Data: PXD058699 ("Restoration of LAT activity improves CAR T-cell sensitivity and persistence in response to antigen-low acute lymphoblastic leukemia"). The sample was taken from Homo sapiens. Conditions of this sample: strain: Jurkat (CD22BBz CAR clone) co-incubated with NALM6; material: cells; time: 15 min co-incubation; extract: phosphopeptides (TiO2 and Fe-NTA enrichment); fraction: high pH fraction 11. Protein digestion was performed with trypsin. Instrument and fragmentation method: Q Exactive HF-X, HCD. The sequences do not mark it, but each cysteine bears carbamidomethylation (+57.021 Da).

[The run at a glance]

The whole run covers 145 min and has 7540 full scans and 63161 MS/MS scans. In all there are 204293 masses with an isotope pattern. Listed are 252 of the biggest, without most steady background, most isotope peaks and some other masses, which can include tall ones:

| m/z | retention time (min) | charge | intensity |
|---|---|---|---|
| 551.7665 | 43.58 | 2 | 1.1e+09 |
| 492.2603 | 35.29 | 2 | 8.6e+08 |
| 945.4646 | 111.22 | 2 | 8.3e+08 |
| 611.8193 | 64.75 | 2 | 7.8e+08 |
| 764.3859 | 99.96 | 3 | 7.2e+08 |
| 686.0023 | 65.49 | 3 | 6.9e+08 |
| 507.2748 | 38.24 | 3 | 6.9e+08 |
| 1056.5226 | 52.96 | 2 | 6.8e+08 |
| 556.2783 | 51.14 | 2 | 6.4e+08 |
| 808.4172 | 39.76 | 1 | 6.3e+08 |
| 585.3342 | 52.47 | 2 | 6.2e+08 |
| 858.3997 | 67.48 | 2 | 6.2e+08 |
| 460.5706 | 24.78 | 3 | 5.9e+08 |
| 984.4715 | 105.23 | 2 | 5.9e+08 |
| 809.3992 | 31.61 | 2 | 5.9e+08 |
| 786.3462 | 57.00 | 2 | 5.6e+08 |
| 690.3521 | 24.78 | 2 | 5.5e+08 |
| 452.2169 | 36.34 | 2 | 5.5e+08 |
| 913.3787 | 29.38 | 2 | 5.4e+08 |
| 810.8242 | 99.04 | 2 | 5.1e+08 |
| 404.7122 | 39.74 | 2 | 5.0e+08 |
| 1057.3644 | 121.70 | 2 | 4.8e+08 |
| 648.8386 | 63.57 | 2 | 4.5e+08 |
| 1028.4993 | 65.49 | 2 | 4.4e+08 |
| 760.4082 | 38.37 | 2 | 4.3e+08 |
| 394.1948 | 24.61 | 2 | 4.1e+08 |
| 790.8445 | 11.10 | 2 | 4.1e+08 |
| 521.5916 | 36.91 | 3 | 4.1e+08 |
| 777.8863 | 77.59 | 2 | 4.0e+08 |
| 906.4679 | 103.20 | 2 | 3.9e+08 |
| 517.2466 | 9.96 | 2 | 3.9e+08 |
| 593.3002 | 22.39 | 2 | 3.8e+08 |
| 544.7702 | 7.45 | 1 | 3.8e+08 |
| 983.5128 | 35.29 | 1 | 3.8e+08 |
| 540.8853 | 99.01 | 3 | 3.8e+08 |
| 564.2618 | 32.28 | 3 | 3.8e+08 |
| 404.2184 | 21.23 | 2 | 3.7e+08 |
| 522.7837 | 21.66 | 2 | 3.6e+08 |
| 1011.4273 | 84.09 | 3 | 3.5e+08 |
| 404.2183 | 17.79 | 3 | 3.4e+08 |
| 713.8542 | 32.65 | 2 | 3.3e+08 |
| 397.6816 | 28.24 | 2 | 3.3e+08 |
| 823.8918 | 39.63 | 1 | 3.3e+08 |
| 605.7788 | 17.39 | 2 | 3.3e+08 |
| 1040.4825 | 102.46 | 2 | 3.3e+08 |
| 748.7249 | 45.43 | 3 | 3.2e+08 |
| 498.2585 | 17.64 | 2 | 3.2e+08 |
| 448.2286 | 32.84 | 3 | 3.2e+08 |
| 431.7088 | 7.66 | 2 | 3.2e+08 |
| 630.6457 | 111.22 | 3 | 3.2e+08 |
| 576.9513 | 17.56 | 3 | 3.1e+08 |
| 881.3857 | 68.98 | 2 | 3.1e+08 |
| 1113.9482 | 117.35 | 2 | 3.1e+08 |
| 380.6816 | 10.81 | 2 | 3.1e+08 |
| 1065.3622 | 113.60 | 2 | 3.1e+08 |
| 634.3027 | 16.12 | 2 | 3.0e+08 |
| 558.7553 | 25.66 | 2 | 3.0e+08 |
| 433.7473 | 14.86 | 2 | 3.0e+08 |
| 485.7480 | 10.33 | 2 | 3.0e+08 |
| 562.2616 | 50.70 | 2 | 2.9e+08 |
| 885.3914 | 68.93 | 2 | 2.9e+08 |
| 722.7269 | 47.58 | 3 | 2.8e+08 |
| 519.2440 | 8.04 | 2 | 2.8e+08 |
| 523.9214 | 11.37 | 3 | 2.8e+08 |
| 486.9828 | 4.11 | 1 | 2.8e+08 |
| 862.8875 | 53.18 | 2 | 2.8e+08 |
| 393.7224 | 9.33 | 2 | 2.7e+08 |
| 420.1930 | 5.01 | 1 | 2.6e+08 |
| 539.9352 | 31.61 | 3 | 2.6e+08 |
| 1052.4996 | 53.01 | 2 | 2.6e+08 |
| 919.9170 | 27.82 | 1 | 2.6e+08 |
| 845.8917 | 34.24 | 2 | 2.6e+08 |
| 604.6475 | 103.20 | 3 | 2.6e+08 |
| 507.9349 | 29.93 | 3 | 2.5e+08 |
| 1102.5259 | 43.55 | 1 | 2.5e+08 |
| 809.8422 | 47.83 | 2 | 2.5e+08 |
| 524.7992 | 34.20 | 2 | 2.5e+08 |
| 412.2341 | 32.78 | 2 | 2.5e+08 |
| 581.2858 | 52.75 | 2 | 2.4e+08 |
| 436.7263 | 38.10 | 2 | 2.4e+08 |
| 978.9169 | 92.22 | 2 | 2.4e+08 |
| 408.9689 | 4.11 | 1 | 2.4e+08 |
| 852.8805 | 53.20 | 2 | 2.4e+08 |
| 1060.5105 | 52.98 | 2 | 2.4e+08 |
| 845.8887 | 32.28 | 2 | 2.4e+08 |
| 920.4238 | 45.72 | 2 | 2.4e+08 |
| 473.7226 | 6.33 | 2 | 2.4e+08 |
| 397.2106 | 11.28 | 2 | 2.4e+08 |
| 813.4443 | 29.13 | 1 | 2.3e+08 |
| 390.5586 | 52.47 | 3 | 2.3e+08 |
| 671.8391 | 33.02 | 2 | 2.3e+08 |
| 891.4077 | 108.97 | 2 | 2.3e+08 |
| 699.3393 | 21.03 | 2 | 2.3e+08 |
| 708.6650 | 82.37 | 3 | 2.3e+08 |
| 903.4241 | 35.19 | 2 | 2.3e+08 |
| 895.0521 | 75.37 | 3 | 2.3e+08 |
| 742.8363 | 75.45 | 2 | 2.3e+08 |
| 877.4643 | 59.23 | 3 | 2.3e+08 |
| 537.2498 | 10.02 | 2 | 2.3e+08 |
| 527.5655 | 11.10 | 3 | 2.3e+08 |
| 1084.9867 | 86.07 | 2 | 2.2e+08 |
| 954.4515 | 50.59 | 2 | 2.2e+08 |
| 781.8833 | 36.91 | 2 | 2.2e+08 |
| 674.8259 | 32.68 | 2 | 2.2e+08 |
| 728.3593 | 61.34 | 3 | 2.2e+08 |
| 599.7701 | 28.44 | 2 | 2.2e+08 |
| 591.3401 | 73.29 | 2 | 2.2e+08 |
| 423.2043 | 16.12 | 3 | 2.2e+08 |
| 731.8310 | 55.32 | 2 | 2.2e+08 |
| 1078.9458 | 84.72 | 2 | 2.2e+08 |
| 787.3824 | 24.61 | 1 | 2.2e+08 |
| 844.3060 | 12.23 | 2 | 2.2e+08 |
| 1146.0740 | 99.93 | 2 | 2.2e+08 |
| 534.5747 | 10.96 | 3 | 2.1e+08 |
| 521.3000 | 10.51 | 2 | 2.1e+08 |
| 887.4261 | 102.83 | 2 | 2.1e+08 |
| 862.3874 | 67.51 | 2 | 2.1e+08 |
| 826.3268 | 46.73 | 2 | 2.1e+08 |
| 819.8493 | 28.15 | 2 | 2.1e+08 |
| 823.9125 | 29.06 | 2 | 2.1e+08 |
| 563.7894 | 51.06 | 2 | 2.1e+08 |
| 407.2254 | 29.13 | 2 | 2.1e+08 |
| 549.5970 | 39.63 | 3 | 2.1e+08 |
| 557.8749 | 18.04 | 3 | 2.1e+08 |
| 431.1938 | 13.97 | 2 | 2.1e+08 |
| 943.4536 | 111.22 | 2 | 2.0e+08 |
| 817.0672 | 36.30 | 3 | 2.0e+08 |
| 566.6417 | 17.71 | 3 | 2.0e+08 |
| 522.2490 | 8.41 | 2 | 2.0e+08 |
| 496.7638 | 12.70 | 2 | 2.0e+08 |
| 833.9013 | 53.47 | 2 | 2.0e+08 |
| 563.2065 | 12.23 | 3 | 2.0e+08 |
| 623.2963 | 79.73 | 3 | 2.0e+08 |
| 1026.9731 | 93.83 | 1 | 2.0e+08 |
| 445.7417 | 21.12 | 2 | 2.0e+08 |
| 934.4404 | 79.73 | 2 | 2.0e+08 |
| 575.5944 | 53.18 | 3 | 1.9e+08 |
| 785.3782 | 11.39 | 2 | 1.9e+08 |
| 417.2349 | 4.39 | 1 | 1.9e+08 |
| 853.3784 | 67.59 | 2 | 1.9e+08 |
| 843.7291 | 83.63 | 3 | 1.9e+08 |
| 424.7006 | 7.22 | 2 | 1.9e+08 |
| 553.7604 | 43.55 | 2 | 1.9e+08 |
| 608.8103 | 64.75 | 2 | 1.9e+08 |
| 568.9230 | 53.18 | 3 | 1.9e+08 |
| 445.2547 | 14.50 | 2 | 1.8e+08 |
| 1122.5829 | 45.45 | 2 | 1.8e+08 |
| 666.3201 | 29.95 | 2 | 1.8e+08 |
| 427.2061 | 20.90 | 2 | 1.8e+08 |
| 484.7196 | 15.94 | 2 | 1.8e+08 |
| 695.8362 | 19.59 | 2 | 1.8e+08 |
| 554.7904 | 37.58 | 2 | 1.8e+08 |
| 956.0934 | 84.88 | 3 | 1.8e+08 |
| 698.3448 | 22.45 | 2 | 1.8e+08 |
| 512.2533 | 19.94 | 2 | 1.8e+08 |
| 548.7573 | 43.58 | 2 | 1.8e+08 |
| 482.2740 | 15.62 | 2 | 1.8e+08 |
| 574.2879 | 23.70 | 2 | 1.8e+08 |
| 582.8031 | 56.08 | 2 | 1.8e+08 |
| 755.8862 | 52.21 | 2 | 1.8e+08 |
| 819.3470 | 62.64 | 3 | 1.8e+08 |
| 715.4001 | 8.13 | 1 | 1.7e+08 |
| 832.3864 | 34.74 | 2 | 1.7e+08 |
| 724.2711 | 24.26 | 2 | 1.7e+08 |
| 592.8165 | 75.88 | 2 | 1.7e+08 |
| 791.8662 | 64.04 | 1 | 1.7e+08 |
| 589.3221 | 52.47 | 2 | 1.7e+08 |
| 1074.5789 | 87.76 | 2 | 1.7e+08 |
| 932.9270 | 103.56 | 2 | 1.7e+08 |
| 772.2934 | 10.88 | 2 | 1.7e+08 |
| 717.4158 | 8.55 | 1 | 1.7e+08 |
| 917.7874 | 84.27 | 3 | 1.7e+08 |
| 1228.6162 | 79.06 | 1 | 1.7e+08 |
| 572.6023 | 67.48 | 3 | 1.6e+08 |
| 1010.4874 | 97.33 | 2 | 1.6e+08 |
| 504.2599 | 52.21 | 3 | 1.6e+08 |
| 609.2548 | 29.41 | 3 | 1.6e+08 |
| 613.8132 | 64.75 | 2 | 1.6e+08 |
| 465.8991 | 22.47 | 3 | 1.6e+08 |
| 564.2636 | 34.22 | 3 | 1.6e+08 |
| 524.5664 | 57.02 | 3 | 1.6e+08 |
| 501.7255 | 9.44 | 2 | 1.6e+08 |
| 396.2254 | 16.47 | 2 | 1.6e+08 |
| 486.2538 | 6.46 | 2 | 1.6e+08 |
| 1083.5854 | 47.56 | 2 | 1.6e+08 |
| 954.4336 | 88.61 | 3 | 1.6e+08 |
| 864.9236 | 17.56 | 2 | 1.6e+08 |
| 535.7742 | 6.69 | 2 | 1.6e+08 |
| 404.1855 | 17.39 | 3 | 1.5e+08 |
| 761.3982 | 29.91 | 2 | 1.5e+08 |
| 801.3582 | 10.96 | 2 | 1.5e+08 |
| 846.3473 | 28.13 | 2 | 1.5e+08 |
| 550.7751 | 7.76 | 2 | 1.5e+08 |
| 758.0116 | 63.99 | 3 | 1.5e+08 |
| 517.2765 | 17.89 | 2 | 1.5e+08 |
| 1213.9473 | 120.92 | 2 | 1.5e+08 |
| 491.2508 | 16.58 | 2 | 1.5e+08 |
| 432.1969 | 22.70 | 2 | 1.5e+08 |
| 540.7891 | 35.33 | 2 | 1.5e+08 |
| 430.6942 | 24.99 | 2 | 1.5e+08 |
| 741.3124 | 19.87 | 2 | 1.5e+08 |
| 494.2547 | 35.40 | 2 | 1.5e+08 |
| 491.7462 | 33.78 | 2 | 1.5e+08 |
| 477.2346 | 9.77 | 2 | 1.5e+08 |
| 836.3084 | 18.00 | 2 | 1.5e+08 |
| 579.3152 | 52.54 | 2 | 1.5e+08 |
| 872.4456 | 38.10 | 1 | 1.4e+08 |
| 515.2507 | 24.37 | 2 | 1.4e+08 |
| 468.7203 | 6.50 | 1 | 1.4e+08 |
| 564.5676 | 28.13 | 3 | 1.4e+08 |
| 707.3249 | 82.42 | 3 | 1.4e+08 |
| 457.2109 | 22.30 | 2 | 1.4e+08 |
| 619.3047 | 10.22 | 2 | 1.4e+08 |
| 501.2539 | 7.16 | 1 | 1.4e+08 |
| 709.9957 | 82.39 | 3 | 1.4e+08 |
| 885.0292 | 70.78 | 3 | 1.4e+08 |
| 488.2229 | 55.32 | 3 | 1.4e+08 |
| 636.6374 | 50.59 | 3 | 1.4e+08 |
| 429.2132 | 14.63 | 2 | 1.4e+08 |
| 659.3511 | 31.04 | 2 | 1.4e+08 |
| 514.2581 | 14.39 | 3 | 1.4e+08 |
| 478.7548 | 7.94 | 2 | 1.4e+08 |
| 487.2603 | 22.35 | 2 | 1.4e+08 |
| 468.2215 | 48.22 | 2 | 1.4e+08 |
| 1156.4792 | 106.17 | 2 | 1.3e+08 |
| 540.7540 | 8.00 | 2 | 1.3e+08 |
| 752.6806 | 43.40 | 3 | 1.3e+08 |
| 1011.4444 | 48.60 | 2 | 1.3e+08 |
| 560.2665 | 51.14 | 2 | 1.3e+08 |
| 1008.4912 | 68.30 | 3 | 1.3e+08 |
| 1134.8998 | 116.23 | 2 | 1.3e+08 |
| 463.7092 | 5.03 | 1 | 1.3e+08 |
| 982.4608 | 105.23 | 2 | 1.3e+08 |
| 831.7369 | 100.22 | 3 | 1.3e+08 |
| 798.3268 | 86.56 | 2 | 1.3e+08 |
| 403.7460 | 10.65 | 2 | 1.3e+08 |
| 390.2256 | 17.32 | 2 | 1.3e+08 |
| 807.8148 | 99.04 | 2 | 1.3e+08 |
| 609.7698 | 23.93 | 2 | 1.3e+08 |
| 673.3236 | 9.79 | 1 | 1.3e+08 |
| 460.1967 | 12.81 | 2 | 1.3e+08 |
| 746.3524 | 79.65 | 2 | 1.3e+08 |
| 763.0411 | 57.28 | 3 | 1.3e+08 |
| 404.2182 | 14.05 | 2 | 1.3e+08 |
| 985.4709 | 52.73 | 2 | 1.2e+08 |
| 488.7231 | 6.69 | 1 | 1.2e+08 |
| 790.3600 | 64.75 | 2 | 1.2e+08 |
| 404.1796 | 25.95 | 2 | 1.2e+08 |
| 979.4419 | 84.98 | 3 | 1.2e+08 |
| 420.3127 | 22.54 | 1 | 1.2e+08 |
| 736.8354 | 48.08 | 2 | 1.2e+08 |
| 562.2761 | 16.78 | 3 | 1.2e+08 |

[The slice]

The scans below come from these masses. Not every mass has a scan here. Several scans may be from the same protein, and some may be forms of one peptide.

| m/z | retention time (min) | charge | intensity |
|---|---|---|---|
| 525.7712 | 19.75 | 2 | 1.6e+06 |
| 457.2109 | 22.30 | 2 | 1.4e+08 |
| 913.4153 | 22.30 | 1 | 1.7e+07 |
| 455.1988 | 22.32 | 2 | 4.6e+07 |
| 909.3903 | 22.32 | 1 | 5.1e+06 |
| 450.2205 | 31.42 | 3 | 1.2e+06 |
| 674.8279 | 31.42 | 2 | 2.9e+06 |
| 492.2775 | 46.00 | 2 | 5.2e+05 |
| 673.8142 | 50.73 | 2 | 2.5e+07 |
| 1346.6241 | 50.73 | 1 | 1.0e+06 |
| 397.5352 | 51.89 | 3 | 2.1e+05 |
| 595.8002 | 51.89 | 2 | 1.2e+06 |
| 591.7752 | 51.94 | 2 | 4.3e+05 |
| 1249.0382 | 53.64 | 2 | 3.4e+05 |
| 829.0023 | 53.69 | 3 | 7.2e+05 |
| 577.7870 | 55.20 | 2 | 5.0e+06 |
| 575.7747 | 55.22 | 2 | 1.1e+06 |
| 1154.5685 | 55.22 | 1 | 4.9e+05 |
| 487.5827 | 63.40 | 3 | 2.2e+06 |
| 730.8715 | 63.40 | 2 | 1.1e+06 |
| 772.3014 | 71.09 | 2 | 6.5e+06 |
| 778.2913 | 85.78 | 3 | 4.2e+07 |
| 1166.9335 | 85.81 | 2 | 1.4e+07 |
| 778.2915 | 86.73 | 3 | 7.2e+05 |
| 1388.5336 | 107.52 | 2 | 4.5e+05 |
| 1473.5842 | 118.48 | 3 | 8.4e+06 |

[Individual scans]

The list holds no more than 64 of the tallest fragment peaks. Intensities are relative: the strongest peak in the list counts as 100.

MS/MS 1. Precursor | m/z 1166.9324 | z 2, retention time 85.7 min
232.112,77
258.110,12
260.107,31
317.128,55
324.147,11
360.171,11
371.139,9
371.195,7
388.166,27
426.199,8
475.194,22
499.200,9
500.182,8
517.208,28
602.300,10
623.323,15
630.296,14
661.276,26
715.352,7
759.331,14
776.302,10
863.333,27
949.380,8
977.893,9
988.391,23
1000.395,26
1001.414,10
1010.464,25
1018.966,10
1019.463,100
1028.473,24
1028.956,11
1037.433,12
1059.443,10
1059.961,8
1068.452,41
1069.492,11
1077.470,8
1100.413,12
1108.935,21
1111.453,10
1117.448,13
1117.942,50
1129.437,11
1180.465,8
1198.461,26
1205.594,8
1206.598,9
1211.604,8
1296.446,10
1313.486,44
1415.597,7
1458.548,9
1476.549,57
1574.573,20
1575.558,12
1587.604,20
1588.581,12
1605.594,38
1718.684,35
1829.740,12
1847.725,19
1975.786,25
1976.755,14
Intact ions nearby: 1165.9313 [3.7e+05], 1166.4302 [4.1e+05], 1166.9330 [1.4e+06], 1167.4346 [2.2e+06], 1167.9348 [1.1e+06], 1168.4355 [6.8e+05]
Assigned peaks: 232.112 (a2), 258.110 (internal GAE), 260.107 (b2), 317.128 (b3), 324.147 (internal WH), 360.171 (a4), 371.195 (internal GAEL), 388.166 (b4), 475.194 (y4), 499.200 (b5-H2O), 517.208 (b5), 602.300 (a6), 630.296 (b6), 661.276 (y5), 759.331 (b7), 776.302 (y6), 863.333 (y7), 949.380 (b16-H3PO4 2+), 977.893 (b17-H3PO4 2+), 988.391 (y17-H3PO4 2+), 1000.395 (y8), 1037.433 (b9), 1100.413 (b18 2+), 1117.942 (prec-H3PO4 2+), 1129.437 (y9), 1198.461 (y10-H3PO4), 1296.446 (y10), 1313.486 (y11-H3PO4), 1476.549 (y12-H3PO4), 1605.594 (y13-H3PO4), 1718.684 (y14-H3PO4), 1847.725 (y15-H3PO4), 1975.786 (y17-H3PO4)
Likeliest peptide: CVGAELEYDS[Phospho]EHSDWHGFD, probability 99%

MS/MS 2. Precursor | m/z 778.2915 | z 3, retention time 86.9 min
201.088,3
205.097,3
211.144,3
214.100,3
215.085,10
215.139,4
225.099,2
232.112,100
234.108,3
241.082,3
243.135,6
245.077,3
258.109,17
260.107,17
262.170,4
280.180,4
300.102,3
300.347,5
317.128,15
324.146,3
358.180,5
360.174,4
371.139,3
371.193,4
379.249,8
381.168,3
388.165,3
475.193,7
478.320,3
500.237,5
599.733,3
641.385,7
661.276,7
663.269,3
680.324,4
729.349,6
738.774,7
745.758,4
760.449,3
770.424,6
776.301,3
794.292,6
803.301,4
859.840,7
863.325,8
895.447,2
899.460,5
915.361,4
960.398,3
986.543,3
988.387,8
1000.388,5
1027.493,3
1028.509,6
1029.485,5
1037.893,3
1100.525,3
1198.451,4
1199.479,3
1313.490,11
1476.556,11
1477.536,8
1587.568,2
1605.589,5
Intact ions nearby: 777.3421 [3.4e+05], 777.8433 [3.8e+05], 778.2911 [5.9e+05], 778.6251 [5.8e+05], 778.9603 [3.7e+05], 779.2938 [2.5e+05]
Same neutral mass as scan 1, at another charge. The peaks in common include scan 1's b2, b3, b4, y4, y5, y6, y7 and y8.
Assigned peaks: 201.088 (internal AE), 205.097 (internal GF), 215.139 (internal EL-CO), 225.099 (internal HS), 232.112 (a2), 243.135 (internal EL), 258.109 (internal GAE), 260.107 (b2), 317.128 (b3), 324.146 (internal WH), 371.193 (internal GAEL), 381.168 (internal WHG), 388.165 (b4), 475.193 (y4), 599.733 (y10-H3PO4 2+), 661.276 (y5), 738.774 (y12-H3PO4 2+), 776.301 (y6), 803.301 (y13-H3PO4 2+), 859.840 (y14-H3PO4 2+), 863.325 (y7), 988.387 (y17-H3PO4 2+), 1000.388 (y8), 1198.451 (y10-H3PO4), 1313.490 (y11-H3PO4), 1476.556 (y12-H3PO4), 1605.589 (y13-H3PO4)
Likeliest peptide: CVGAELEYDS[Phospho]EHSDWHGFD, probability 99%

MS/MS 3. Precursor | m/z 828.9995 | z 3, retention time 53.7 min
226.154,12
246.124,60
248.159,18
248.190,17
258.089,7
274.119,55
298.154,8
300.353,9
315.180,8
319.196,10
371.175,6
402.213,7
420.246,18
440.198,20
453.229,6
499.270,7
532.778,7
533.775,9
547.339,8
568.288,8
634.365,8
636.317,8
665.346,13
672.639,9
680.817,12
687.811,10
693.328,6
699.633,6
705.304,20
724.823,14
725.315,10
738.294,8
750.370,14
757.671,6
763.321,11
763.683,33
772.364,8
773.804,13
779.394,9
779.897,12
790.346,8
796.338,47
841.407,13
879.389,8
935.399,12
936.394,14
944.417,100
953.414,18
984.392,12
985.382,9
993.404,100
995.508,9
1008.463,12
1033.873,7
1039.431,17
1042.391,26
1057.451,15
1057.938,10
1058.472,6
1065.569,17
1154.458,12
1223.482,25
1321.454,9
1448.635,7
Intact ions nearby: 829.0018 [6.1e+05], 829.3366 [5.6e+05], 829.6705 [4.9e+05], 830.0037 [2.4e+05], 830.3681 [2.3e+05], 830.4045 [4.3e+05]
Assigned peaks: 226.154 (internal KP), 246.124 (a2), 248.159 (y2), 258.089 (internal PC), 274.119 (b2), 315.180 (internal WK), 319.196 (y3), 371.175 (internal PCL), 402.213 (b3), 420.246 (y4), 440.198 (y8 2+), 499.270 (b4), 533.775 (b9-H3PO4 2+), 636.317 (y6), 724.823 (y13-H3PO4 2+), 750.370 (y7), 763.321 (internal PCLS[Phospho]PK), 773.804 (y13 2+), 796.338 (prec-H3PO4 3+), 841.407 (b7-H3PO4), 879.389 (y8), 984.392 (b16-H3PO4 2+), 993.404 (y17-H3PO4 2+), 1033.873 (y17-NH3 2+), 1039.431 (y9), 1042.391 (y17 2+), 1057.451 (y18-H3PO4 2+), 1154.458 (y10), 1223.482 (y11-H3PO4), 1321.454 (y11), 1448.635 (y13-H3PO4)
Likeliest peptide: SWKPCLS[Phospho]PKS[Phospho]DCENSETATK, probability 99%

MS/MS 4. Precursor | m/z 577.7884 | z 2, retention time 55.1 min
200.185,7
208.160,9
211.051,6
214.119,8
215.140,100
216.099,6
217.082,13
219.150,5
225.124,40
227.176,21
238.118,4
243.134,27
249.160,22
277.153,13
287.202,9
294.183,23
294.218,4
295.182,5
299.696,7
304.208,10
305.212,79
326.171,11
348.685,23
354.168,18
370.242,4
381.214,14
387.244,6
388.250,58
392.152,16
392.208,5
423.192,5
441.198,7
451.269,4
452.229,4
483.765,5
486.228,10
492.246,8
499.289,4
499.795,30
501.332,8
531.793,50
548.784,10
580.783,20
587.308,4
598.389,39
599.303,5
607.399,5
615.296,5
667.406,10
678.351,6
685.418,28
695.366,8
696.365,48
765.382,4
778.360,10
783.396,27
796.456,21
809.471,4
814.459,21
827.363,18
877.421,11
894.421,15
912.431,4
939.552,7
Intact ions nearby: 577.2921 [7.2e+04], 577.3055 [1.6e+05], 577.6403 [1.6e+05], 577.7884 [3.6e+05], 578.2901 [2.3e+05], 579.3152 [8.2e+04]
Assigned peaks: 208.160 (y2), 215.140 (a2), 217.082 (internal ES), 225.124 (b2-H2O), 243.134 (b2), 287.202 (y3-H2O), 299.696 (y6-H3PO4 2+), 305.212 (y3), 348.685 (y6 2+), 354.168 (b3-H2O), 388.250 (y4-H3PO4), 392.208 (y7 2+), 441.198 (b4-H2O), 486.228 (y4), 501.332 (y5-H3PO4), 598.389 (y6-H3PO4), 599.303 (y5), 678.351 (y6-H2O), 685.418 (y7-H3PO4), 696.365 (y6), 765.382 (y7-H2O), 783.396 (y7), 814.459 (y8-H3PO4), 894.421 (y8-H2O), 912.431 (y8)
Likeliest peptide: ELESPLT[Phospho]PGK[Label:2H(4)], probability 99%

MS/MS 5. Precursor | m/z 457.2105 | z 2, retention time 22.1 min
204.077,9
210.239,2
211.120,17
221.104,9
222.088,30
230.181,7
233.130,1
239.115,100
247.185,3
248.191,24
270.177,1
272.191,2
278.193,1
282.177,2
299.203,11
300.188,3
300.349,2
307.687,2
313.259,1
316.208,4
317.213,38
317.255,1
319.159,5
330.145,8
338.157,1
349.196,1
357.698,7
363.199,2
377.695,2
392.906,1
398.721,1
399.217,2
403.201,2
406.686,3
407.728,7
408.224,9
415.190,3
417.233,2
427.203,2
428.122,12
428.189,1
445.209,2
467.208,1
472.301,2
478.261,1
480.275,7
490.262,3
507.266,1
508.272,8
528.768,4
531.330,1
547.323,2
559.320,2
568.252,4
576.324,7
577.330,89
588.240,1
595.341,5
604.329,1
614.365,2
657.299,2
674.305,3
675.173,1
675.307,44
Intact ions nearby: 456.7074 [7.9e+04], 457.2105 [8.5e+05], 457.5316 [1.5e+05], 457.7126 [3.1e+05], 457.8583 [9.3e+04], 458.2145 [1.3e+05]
Assigned peaks: 211.120 (a2), 221.104 (b2-H2O), 230.181 (y2-H2O), 239.115 (b2), 248.191 (y2), 317.213 (y3-H3PO4), 338.157 (y5 2+), 357.698 (y6-H3PO4 2+), 406.686 (y6 2+), 408.224 (prec-H3PO4 2+), 415.190 (y3), 428.122 (internal PYS[Phospho]), 480.275 (y4-H3PO4), 568.252 (b5-H3PO4), 577.330 (y5-H3PO4), 657.299 (y5-H2O), 675.307 (y5)
Likeliest peptide: THPYS[Phospho]PK[Label:2H(4)], probability 99%

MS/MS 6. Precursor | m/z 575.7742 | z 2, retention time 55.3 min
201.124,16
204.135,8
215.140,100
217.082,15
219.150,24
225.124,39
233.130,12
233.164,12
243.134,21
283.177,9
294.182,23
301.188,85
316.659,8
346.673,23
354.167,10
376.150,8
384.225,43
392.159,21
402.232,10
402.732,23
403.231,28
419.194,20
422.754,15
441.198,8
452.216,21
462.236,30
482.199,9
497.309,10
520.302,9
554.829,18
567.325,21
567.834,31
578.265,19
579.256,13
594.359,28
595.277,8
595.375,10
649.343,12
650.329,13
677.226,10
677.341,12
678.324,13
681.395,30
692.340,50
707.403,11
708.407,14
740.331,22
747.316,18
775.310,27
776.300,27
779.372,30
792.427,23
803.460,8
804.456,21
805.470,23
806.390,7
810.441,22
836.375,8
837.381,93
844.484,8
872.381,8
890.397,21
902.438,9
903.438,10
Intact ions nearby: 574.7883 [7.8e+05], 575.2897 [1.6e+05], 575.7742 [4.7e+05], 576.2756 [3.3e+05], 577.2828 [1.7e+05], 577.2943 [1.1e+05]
Relative to scan 4, this peptide measures about 4.03 Da lighter. The peaks in common include scan 4's b2. Shifted by that mass, divided by the ion's charge: that scan's y2 to 204.135, y3 to 301.188, y4 to 482.199, y6 to 692.340, y6 2+ to 346.673.
Assigned peaks: 204.135 (y2), 215.140 (a2), 217.082 (internal ES), 225.124 (b2-H2O), 243.134 (b2), 283.177 (y3-H2O), 301.188 (y3), 346.673 (y6 2+), 354.167 (b3-H2O), 384.225 (y4-H3PO4), 392.159 (internal PLT[Phospho]), 441.198 (b4-H2O), 482.199 (y4), 497.309 (y5-H3PO4), 578.265 (y5-NH3), 594.359 (y6-H3PO4), 681.395 (y7-H3PO4), 692.340 (y6), 779.372 (y7), 810.441 (y8-H3PO4), 890.397 (y8-H2O)
Likeliest peptide: ELESPLT[Phospho]PGK, probability 99%

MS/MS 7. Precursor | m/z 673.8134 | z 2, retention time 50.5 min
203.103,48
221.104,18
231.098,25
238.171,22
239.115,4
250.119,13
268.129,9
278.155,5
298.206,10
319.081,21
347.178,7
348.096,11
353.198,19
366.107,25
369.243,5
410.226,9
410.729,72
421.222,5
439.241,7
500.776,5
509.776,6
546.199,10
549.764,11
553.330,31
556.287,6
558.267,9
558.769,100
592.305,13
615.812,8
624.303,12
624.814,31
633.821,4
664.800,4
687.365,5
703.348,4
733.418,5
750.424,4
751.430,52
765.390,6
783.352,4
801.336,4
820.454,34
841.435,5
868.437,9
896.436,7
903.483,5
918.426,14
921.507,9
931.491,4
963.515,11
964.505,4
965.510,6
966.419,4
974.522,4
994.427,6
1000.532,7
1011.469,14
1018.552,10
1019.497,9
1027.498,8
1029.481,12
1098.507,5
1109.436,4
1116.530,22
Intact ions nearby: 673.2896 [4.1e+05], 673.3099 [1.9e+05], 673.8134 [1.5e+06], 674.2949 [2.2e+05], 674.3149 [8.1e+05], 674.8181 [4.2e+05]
Assigned peaks: 203.103 (a2), 231.098 (b2), 298.206 (y2), 348.096 (internal PTS[Phospho]-H2O), 366.107 (internal PTS[Phospho]), 369.243 (y3), 410.729 (y8-H3PO4 2+), 509.776 (y10-H3PO4 2+), 549.764 (y10-H2O 2+), 553.330 (y5), 558.769 (y10 2+), 733.418 (y7-H2O), 751.430 (y7), 820.454 (y8-H3PO4), 918.426 (y8), 921.507 (y9-H3PO4), 1018.552 (y10-H3PO4), 1098.507 (b11-H3PO4), 1116.530 (y10)
Likeliest peptide: TEPTS[Phospho]PTPSAFK[Label:2H(4)], probability 99%

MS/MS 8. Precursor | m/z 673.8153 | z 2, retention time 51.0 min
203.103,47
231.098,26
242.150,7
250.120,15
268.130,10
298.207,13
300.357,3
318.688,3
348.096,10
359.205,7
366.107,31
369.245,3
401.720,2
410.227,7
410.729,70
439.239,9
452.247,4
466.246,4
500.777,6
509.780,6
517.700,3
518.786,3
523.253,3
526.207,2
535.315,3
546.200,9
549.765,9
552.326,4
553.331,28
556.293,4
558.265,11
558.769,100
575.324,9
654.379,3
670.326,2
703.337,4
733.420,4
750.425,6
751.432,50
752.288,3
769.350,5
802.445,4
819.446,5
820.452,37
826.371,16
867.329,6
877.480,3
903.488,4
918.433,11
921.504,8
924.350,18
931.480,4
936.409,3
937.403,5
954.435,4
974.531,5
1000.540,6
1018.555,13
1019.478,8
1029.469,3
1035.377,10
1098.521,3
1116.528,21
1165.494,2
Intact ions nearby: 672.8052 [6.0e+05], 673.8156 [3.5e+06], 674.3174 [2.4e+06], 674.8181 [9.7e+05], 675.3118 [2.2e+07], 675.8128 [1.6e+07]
Same precursor as scan 7 and at about the same time. Recurring here: that scan's b2, y2, y3, y5, y7, y8, y10 and y10 2+.
Assigned peaks: 203.103 (a2), 231.098 (b2), 298.207 (y2), 318.688 (y6-H2O 2+), 348.096 (internal PTS[Phospho]-H2O), 366.107 (internal PTS[Phospho]), 369.245 (y3), 410.729 (y8-H3PO4 2+), 509.780 (y10-H3PO4 2+), 535.315 (y5-H2O), 549.765 (y10-H2O 2+), 553.331 (y5), 558.769 (y10 2+), 654.379 (y6), 733.420 (y7-H2O), 751.432 (y7), 820.452 (y8-H3PO4), 918.433 (y8), 921.504 (y9-H3PO4), 1018.555 (y10-H3PO4), 1019.478 (y9), 1098.521 (b11-H3PO4), 1116.528 (y10)
Likeliest peptide: TEPTS[Phospho]PTPSAFK[Label:2H(4)], probability 99%

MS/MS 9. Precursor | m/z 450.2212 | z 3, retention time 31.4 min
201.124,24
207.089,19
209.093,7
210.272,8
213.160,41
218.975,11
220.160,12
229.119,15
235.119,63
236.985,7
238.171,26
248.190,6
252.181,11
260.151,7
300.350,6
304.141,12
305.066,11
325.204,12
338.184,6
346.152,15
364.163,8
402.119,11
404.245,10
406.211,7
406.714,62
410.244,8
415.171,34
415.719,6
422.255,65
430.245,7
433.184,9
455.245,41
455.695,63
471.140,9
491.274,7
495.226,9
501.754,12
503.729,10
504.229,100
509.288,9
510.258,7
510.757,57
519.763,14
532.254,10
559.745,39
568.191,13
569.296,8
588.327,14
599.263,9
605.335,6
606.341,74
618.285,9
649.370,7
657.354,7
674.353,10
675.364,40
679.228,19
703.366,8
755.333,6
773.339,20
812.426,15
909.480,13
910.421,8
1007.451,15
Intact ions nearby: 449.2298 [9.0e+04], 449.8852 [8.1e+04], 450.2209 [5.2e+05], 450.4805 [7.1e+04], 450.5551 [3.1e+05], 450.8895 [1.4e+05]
Assigned peaks: 201.124 (internal VE-CO), 213.160 (b2), 220.160 (y2-H2O), 229.119 (internal VE), 235.119 (internal PH), 238.171 (y2), 305.066 (internal HS[Phospho]), 325.204 (y3), 338.184 (y7-H3PO4 2+), 346.152 (internal EPH-H2O), 364.163 (internal EPH), 402.119 (internal PHS[Phospho]), 404.245 (y4-H2O), 406.714 (y8-H3PO4 2+), 422.255 (y4), 455.245 (y9-H3PO4 2+), 491.274 (y5-H2O), 495.226 (y9-H2O 2+), 503.729 (b9-H2O 2+), 504.229 (y9 2+), 509.288 (y5), 519.763 (y10-H3PO4 2+), 559.745 (y10-H2O 2+), 569.296 (y11-H3PO4 2+), 588.327 (y6-H2O), 606.341 (y6), 618.285 (y11 2+), 675.364 (y7-H3PO4), 755.333 (y7-H2O), 773.339 (y7), 812.426 (y8-H3PO4), 909.480 (y9-H3PO4), 1007.451 (y9)
Likeliest peptide: LVEPHS[Phospho]PSPSSK[Label:2H(4)], probability 98%

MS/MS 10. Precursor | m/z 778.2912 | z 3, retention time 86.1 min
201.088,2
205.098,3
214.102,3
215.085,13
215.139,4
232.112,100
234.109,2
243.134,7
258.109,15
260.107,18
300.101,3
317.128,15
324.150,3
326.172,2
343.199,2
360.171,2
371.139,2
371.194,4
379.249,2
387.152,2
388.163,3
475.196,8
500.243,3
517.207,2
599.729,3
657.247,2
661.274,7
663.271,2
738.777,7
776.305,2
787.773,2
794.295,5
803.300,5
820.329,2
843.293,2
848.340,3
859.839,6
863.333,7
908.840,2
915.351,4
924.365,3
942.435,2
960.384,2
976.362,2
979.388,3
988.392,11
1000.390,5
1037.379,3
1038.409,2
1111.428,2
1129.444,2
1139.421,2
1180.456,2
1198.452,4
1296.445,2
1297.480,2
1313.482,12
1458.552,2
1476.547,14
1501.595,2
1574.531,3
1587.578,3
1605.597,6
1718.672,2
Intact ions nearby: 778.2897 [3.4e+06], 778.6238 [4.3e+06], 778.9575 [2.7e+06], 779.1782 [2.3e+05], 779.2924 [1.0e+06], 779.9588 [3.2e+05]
Same precursor as scan 2. Shared peaks include scan 2's b2, b3, b4, y4, y5, y6, y7 and y8.
Assigned peaks: 201.088 (internal AE), 205.098 (internal GF), 215.139 (internal EL-CO), 232.112 (a2), 243.134 (internal EL), 258.109 (internal GAE), 260.107 (b2), 317.128 (b3), 360.171 (a4), 371.194 (internal GAEL), 388.163 (b4), 475.196 (y4), 517.207 (b5), 599.729 (y10-H3PO4 2+), 657.247 (y11-H3PO4 2+), 661.274 (y5), 738.777 (y12-H3PO4 2+), 776.305 (y6), 787.773 (y12 2+), 803.300 (y13-H3PO4 2+), 843.293 (y13-H2O 2+), 859.839 (y14-H3PO4 2+), 863.333 (y7), 908.840 (y14 2+), 924.365 (y15-H3PO4 2+), 988.392 (y17-H3PO4 2+), 1000.390 (y8), 1037.379 (y17 2+), 1111.428 (y9-H2O), 1129.444 (y9), 1198.452 (y10-H3PO4), 1296.445 (y10), 1313.482 (y11-H3PO4), 1476.547 (y12-H3PO4), 1574.531 (y12), 1605.597 (y13-H3PO4), 1718.672 (y14-H3PO4)
Likeliest peptide: CVGAELEYDS[Phospho]EHSDWHGFD, probability 99%

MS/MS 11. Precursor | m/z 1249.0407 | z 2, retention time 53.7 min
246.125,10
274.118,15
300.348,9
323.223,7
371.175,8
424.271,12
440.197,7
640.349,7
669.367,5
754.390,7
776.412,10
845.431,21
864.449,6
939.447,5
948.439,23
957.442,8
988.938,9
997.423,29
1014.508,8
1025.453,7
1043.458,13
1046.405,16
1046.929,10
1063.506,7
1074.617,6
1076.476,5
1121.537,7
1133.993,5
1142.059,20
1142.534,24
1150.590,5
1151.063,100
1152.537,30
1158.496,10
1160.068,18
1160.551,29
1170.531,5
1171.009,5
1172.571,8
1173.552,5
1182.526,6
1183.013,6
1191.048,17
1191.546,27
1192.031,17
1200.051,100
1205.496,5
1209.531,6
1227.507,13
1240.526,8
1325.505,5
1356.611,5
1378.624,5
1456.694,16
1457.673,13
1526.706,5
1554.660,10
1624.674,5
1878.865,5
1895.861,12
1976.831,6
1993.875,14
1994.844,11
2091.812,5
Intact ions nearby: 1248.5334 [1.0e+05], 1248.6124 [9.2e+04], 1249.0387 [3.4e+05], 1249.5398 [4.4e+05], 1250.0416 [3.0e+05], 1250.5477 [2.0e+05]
Assigned peaks: 246.125 (a2), 274.118 (b2), 323.223 (y3), 371.175 (internal PCL), 424.271 (y4), 640.349 (y6), 754.390 (y7), 776.412 (b6), 845.431 (b7-H3PO4), 997.423 (y17-H3PO4 2+), 1025.453 (y9-H2O), 1043.458 (y9), 1046.405 (y17 2+), 1063.506 (y18-H3PO4 2+), 1074.617 (b9-H3PO4), 1158.496 (y10), 1172.571 (b9), 1200.051 (prec-H3PO4 2+), 1205.496 (y19 2+), 1227.507 (y11-H3PO4), 1240.526 (prec-NH3 2+), 1325.505 (y11), 1356.611 (b11-H3PO4), 1456.694 (y13-H3PO4), 1554.660 (y13), 1993.875 (y17-H3PO4), 2091.812 (y17)
Likeliest peptide: SWK[Label:2H(4)]PCLS[Phospho]PK[Label:2H(4)]S[Phospho]DCENSETATK[Label:2H(4)], probability 99%

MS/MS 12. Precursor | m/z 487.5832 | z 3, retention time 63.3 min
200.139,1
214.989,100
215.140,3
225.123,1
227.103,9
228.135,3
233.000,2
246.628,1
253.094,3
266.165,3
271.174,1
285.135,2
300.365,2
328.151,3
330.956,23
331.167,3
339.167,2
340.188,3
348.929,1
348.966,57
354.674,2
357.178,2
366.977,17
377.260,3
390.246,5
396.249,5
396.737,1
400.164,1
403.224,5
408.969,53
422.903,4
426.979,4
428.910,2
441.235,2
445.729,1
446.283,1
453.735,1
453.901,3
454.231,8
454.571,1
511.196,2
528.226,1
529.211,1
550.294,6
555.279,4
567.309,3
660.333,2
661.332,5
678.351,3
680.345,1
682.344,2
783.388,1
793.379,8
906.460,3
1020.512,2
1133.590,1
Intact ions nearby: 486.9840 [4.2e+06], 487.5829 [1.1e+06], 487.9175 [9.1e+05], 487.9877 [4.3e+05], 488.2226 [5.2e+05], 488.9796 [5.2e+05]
Assigned peaks: 266.165 (y2), 328.151 (b3), 331.167 (y5-NH3 2+), 403.224 (y3), 441.235 (b4), 453.735 (y7 2+), 453.901 (y11 3+), 550.294 (y4), 555.279 (b5), 678.351 (y5), 680.345 (y11 2+), 783.388 (b7), 793.379 (y6), 906.460 (y7), 1020.512 (y8), 1133.590 (y9)
Likeliest peptide: TPELNLDQFHDK[Label:2H(4)], probability 90%

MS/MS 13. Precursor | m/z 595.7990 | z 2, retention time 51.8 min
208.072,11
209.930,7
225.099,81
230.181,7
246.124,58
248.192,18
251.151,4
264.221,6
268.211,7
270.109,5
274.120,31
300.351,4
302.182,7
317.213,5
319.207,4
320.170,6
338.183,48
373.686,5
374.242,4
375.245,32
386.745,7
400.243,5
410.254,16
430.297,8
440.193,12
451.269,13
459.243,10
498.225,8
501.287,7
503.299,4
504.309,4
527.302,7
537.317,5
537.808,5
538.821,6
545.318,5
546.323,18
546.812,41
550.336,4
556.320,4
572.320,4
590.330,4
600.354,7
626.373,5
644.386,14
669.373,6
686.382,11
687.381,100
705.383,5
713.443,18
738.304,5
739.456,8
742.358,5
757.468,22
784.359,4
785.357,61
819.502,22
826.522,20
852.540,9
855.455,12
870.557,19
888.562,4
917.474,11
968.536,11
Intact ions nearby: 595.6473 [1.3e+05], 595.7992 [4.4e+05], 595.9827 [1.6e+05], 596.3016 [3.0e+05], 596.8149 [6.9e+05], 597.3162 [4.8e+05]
Assigned peaks: 230.181 (y2-H2O), 246.124 (a2), 248.192 (y2), 274.120 (b2), 317.213 (y3-H3PO4), 319.207 (internal WK[Label:2H(4)]), 410.254 (y7-H3PO4 2+), 430.297 (y4-H3PO4), 459.243 (y7 2+), 503.299 (b4), 546.812 (prec-H3PO4 2+), 590.330 (y5-H3PO4), 687.381 (y6-H3PO4), 785.357 (y6), 819.502 (y7-H3PO4), 917.474 (y7)
Likeliest peptide: SWK[Label:2H(4)]PCLS[Phospho]PK[Label:2H(4)], probability 99%

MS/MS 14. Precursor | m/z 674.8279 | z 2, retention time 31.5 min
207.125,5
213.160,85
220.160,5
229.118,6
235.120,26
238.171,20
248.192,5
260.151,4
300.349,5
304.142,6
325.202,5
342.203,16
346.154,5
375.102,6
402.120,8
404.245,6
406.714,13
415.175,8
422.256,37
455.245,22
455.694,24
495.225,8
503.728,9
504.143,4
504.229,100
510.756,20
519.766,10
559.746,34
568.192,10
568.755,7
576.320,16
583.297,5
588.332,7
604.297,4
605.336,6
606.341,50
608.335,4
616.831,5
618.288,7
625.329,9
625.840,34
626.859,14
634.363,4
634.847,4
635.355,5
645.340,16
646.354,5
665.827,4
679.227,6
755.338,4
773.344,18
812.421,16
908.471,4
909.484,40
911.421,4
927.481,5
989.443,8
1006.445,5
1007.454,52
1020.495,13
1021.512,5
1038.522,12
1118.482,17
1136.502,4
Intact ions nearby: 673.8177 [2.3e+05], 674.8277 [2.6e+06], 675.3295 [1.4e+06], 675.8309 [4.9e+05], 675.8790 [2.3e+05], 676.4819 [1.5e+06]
Same neutral mass as scan 9, at another charge and at about the same time. Recurring here: that scan's y2, y3, y4, y6, y7, y9, y9 2+ and y11 2+.
Assigned peaks: 207.125 (internal PH-CO), 213.160 (b2), 220.160 (y2-H2O), 229.118 (internal VE), 235.120 (internal PH), 238.171 (y2), 325.202 (y3), 342.203 (b3), 402.120 (internal PHS[Phospho]), 404.245 (y4-H2O), 406.714 (y8-H3PO4 2+), 422.256 (y4), 455.245 (y9-H3PO4 2+), 495.225 (y9-H2O 2+), 503.728 (b9-H2O 2+), 504.229 (y9 2+), 519.766 (y10-H3PO4 2+), 559.746 (y10-H2O 2+), 568.755 (y10 2+), 576.320 (b5), 588.332 (y6-H2O), 606.341 (y6), 618.288 (y11 2+), 625.840 (prec-H3PO4 2+), 645.340 (b6-H3PO4), 665.827 (prec-H2O 2+), 755.338 (y7-H2O), 773.344 (y7), 812.421 (y8-H3PO4), 909.484 (y9-H3PO4), 989.443 (y9-H2O), 1006.445 (b9-H2O), 1007.454 (y9), 1038.522 (y10-H3PO4), 1118.482 (y10-H2O), 1136.502 (y10)
Likeliest peptide: LVEPHS[Phospho]PSPSSK[Label:2H(4)], probability 99%

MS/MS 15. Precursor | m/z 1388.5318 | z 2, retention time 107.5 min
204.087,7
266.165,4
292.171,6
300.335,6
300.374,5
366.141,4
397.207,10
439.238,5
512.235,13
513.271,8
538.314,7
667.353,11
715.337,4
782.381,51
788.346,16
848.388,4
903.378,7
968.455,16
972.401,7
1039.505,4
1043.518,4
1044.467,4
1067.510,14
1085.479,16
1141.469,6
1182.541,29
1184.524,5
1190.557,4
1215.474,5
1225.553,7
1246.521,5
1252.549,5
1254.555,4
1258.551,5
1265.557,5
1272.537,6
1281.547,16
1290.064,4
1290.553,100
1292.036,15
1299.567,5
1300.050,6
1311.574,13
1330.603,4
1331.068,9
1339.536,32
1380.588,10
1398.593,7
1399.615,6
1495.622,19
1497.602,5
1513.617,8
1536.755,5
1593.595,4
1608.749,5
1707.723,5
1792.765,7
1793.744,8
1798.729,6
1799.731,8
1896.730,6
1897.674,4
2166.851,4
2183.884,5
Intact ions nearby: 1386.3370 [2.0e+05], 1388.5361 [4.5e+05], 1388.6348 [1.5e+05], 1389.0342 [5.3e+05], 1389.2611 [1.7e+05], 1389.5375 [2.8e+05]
Assigned peaks: none made
Likeliest peptide: unidentified

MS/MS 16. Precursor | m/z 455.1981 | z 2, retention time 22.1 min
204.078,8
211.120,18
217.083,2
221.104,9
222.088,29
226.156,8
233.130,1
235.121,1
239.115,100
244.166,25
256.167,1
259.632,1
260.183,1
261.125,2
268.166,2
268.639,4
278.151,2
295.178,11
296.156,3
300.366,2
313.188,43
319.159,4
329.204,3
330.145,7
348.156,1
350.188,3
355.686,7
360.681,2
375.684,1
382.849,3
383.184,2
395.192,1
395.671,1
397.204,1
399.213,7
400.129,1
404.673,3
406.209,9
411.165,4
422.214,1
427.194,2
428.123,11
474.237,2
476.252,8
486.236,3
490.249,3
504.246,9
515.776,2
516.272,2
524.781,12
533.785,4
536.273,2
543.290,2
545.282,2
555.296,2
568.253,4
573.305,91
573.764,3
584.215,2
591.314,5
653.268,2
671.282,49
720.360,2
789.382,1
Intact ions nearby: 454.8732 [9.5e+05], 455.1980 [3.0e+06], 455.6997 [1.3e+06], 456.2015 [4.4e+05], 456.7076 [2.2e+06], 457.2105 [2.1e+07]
Relative to scan 5, the neutral mass is about 4.02 Da lighter. Recurring here: scan 5's b2. Moved by the same mass, divided by the ion's charge: that scan's y2 to 244.166, y3 to 411.165, y5 to 671.282, y6 2+ to 404.673.
Assigned peaks: 211.120 (a2), 221.104 (b2-H2O), 226.156 (y2-H2O), 233.130 (internal PY-CO), 235.121 (internal HP), 239.115 (b2), 244.166 (y2), 261.125 (internal PY), 313.188 (y3-H3PO4), 355.686 (y6-H3PO4 2+), 395.671 (y6-H2O 2+), 404.673 (y6 2+), 406.209 (prec-H3PO4 2+), 411.165 (y3), 428.123 (internal PYS[Phospho]), 476.252 (y4-H3PO4), 568.253 (b5-H3PO4), 573.305 (y5-H3PO4), 653.268 (y5-H2O), 671.282 (y5)
Likeliest peptide: THPYS[Phospho]PK, probability 99%

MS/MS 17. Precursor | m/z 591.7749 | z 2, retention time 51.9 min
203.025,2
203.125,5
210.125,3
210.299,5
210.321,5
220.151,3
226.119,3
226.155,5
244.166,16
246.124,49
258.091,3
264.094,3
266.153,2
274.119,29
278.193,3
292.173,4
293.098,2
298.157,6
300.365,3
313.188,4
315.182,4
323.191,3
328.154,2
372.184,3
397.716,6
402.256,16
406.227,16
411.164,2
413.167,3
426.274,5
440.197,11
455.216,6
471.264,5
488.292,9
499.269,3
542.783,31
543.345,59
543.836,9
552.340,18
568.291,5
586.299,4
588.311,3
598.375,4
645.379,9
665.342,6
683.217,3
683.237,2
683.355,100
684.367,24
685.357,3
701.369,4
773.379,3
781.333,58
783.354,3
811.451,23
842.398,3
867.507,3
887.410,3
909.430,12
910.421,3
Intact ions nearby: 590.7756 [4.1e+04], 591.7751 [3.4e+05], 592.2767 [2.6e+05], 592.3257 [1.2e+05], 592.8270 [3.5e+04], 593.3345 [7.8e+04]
Relative to scan 13, the neutral mass is about 8.05 Da lighter. Recurring here: scan 13's b2. Moved by the same mass, divided by the ion's charge: that scan's y7 to 909.430, y7 2+ to 455.216.
Assigned peaks: 226.155 (y2-H2O), 244.166 (y2), 246.124 (a2), 258.091 (internal PC), 274.119 (b2), 313.188 (y3-H3PO4), 315.182 (internal WK), 406.227 (y7-H3PO4 2+), 411.164 (y3), 426.274 (y4-H3PO4), 455.216 (y7 2+), 499.269 (b4), 542.783 (prec-H3PO4 2+), 586.299 (y5-H3PO4), 683.355 (y6-H3PO4), 781.333 (y6), 811.451 (y7-H3PO4), 909.430 (y7)
Likeliest peptide: SWKPCLS[Phospho]PK, probability 99%

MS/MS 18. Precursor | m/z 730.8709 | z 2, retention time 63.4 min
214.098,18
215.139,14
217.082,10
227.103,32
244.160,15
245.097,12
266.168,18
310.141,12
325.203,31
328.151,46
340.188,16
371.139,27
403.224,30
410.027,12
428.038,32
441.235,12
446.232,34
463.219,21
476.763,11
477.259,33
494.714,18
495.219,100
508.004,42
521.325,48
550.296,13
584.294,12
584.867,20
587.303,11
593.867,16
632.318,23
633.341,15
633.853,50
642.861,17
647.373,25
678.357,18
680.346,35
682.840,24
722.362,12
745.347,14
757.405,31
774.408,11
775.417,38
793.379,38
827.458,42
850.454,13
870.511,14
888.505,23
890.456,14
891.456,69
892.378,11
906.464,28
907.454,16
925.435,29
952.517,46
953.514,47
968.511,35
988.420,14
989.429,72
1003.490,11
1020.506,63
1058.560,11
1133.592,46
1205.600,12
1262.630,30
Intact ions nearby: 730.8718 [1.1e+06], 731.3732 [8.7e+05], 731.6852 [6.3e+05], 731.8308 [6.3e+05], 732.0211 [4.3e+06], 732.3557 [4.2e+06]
The same neutral mass as scan 12, at another charge and at about the same time. Recurring here: that scan's y3, y4, y5, y6, y7, y8, y9 and y11 2+.
Assigned peaks: 266.168 (y2), 310.141 (b3-H2O), 328.151 (b3), 340.188 (internal PEL), 403.224 (y3), 441.235 (b4), 550.296 (y4), 678.357 (y5), 680.346 (y11 2+), 722.362 (prec-NH3 2+), 793.379 (y6), 906.464 (y7), 1020.506 (y8), 1133.592 (y9), 1262.630 (y10)
Likeliest peptide: TPELNLDQFHDK[Label:2H(4)], probability 99%

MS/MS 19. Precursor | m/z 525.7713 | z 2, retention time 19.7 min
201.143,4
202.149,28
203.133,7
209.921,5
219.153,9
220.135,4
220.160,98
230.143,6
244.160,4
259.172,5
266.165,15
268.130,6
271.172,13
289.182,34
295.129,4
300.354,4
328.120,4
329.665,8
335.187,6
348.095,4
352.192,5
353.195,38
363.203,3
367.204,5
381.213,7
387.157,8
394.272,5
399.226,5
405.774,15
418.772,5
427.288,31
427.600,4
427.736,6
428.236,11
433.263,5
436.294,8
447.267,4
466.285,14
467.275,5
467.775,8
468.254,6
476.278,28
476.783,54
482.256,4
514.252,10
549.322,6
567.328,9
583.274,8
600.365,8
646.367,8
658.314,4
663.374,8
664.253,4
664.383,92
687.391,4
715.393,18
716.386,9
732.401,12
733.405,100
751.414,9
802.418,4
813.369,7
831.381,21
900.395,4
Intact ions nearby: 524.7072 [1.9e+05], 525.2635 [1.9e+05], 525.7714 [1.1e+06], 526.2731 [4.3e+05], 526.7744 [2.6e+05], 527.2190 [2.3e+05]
Assigned peaks: 202.149 (b2-H2O), 203.133 (b2-NH3), 220.160 (b2), 266.165 (y2), 289.182 (b3-H3PO4), 335.187 (y3-H2O), 353.195 (y3), 367.204 (y7-H3PO4 2+), 387.157 (b3), 399.226 (internal PTIS), 433.263 (y8-H3PO4 2+), 466.285 (y4), 476.783 (prec-H3PO4 2+), 482.256 (y8 2+), 514.252 (internal PTISD), 549.322 (y5-H2O), 567.328 (y5), 600.365 (b6-H3PO4), 646.367 (y6-H2O), 664.383 (y6), 687.391 (b7-H3PO4), 733.405 (y7-H3PO4), 802.418 (b8-H3PO4), 813.369 (y7-H2O), 831.381 (y7), 900.395 (b8)
Likeliest peptide: SK[Label:2H(4)]S[Phospho]PTISDK[Label:2H(4)], probability 99%

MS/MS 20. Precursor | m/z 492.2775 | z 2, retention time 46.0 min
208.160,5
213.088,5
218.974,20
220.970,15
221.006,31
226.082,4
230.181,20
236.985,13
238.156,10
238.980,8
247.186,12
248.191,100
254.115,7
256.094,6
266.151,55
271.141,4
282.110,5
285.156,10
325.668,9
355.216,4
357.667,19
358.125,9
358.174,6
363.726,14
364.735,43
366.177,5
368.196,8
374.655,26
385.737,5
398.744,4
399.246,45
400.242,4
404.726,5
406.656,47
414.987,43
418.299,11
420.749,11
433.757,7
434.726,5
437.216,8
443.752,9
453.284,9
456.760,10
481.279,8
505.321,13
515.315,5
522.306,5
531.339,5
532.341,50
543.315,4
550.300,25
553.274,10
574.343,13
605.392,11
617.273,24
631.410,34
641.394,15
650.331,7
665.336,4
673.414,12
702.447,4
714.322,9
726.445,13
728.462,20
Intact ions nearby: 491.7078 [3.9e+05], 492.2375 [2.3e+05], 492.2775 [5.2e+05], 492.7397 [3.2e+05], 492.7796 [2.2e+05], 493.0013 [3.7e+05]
Assigned peaks: none made
Likeliest peptide: none found

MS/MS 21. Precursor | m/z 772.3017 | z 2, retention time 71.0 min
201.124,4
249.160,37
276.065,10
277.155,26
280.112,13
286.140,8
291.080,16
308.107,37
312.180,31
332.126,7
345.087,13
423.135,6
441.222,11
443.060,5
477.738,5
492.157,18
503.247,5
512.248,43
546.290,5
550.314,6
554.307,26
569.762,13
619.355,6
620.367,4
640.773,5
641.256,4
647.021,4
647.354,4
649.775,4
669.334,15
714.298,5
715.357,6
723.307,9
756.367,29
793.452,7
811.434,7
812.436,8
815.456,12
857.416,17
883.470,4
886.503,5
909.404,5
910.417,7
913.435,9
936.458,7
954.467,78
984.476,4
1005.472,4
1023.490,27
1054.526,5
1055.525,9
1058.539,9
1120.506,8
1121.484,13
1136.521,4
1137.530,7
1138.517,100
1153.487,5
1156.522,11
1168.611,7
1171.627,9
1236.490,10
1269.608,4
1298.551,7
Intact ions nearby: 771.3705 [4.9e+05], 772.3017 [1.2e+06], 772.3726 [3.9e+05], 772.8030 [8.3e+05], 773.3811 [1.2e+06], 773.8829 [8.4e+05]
Assigned peaks: 276.065 (internal CD), 280.112 (a2), 286.140 (internal PTS), 308.107 (b2), 312.180 (y2), 423.135 (b3), 441.222 (y3), 477.738 (y8 2+), 492.157 (b4-H3PO4), 512.248 (y9-H3PO4 2+), 554.307 (y4), 569.762 (y10-H3PO4 2+), 649.775 (y11-H3PO4 2+), 669.334 (y5), 723.307 (prec-H3PO4 2+), 756.367 (y6), 857.416 (y7), 936.458 (y8-H2O), 954.467 (y8), 1023.490 (y9-H3PO4), 1138.517 (y10-H3PO4), 1236.490 (y10), 1298.551 (y11-H3PO4)
Likeliest peptide: FCDS[Phospho]PTSDLEMR[Label:13C(6)], probability 99%

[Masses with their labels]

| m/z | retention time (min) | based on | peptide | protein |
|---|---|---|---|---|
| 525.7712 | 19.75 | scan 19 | SK[Label:2H(4)]S[Phospho]PTISDK[Label:2H(4)] | ZNF609 |
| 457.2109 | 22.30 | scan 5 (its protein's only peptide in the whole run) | THPYS[Phospho]PK[Label:2H(4)] | USF1 (or a close relative) (rests on one peptide) |
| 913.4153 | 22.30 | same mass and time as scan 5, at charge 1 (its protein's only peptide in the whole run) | THPYS[Phospho]PK[Label:2H(4)] | USF1 (or a close relative) (rests on one peptide) |
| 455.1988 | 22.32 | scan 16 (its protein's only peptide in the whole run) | THPYS[Phospho]PK | USF1 (or a close relative) (rests on one peptide) |
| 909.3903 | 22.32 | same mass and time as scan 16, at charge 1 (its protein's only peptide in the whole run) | THPYS[Phospho]PK | USF1 (or a close relative) (rests on one peptide) |
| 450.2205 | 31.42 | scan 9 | LVEPHS[Phospho]PSPSSK[Label:2H(4)] | ZNF609 |
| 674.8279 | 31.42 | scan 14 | LVEPHS[Phospho]PSPSSK[Label:2H(4)] | ZNF609 |
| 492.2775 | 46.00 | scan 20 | no label | - |
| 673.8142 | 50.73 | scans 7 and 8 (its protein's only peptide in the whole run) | TEPTS[Phospho]PTPSAFK[Label:2H(4)] | PROSER1 (rests on one peptide) |
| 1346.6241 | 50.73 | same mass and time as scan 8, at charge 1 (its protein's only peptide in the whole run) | TEPTS[Phospho]PTPSAFK[Label:2H(4)] | PROSER1 (rests on one peptide) |
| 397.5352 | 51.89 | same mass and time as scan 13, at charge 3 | SWK[Label:2H(4)]PCLS[Phospho]PK[Label:2H(4)] | ZNF397 |
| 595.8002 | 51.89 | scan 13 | SWK[Label:2H(4)]PCLS[Phospho]PK[Label:2H(4)] | ZNF397 |
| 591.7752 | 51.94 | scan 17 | SWKPCLS[Phospho]PK | ZNF397 |
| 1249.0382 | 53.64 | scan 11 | SWK[Label:2H(4)]PCLS[Phospho]PK[Label:2H(4)]S[Phospho]DCENSETATK[Label:2H(4)] | ZNF397 |
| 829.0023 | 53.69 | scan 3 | SWKPCLS[Phospho]PKS[Phospho]DCENSETATK | ZNF397 |
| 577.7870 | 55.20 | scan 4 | ELESPLT[Phospho]PGK[Label:2H(4)] | ZNF609 |
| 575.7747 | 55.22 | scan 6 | ELESPLT[Phospho]PGK | ZNF609 |
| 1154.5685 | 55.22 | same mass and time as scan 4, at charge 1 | ELESPLT[Phospho]PGK[Label:2H(4)] | ZNF609 |
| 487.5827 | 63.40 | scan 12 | TPELNLDQFHDK[Label:2H(4)] | CANX |
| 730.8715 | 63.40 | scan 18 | TPELNLDQFHDK[Label:2H(4)] | CANX |
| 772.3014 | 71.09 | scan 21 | FCDS[Phospho]PTSDLEMR[Label:13C(6)] | ZNF609 |
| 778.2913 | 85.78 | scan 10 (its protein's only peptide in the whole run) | CVGAELEYDS[Phospho]EHSDWHGFD | ADISSP (rests on one peptide) |
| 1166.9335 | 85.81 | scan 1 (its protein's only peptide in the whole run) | CVGAELEYDS[Phospho]EHSDWHGFD | ADISSP (rests on one peptide) |
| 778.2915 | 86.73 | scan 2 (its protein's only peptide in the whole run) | CVGAELEYDS[Phospho]EHSDWHGFD | ADISSP (rests on one peptide) |
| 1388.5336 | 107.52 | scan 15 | no label | - |
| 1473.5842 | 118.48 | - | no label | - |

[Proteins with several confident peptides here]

- Scans 3, 11, 13 and 17: 2 peptides of Zinc finger protein 397 (ZNF397, Q8NF99). These scans cover residues 176-195 of its 534 residues.
- Scans 4, 6, 9, 14, 19 and 21: 4 peptides of Zinc finger protein 609 (ZNF609, O15014). These scans cover residues 355-366, 571-582, 740-749 and 1311-1319 of its 1411 residues.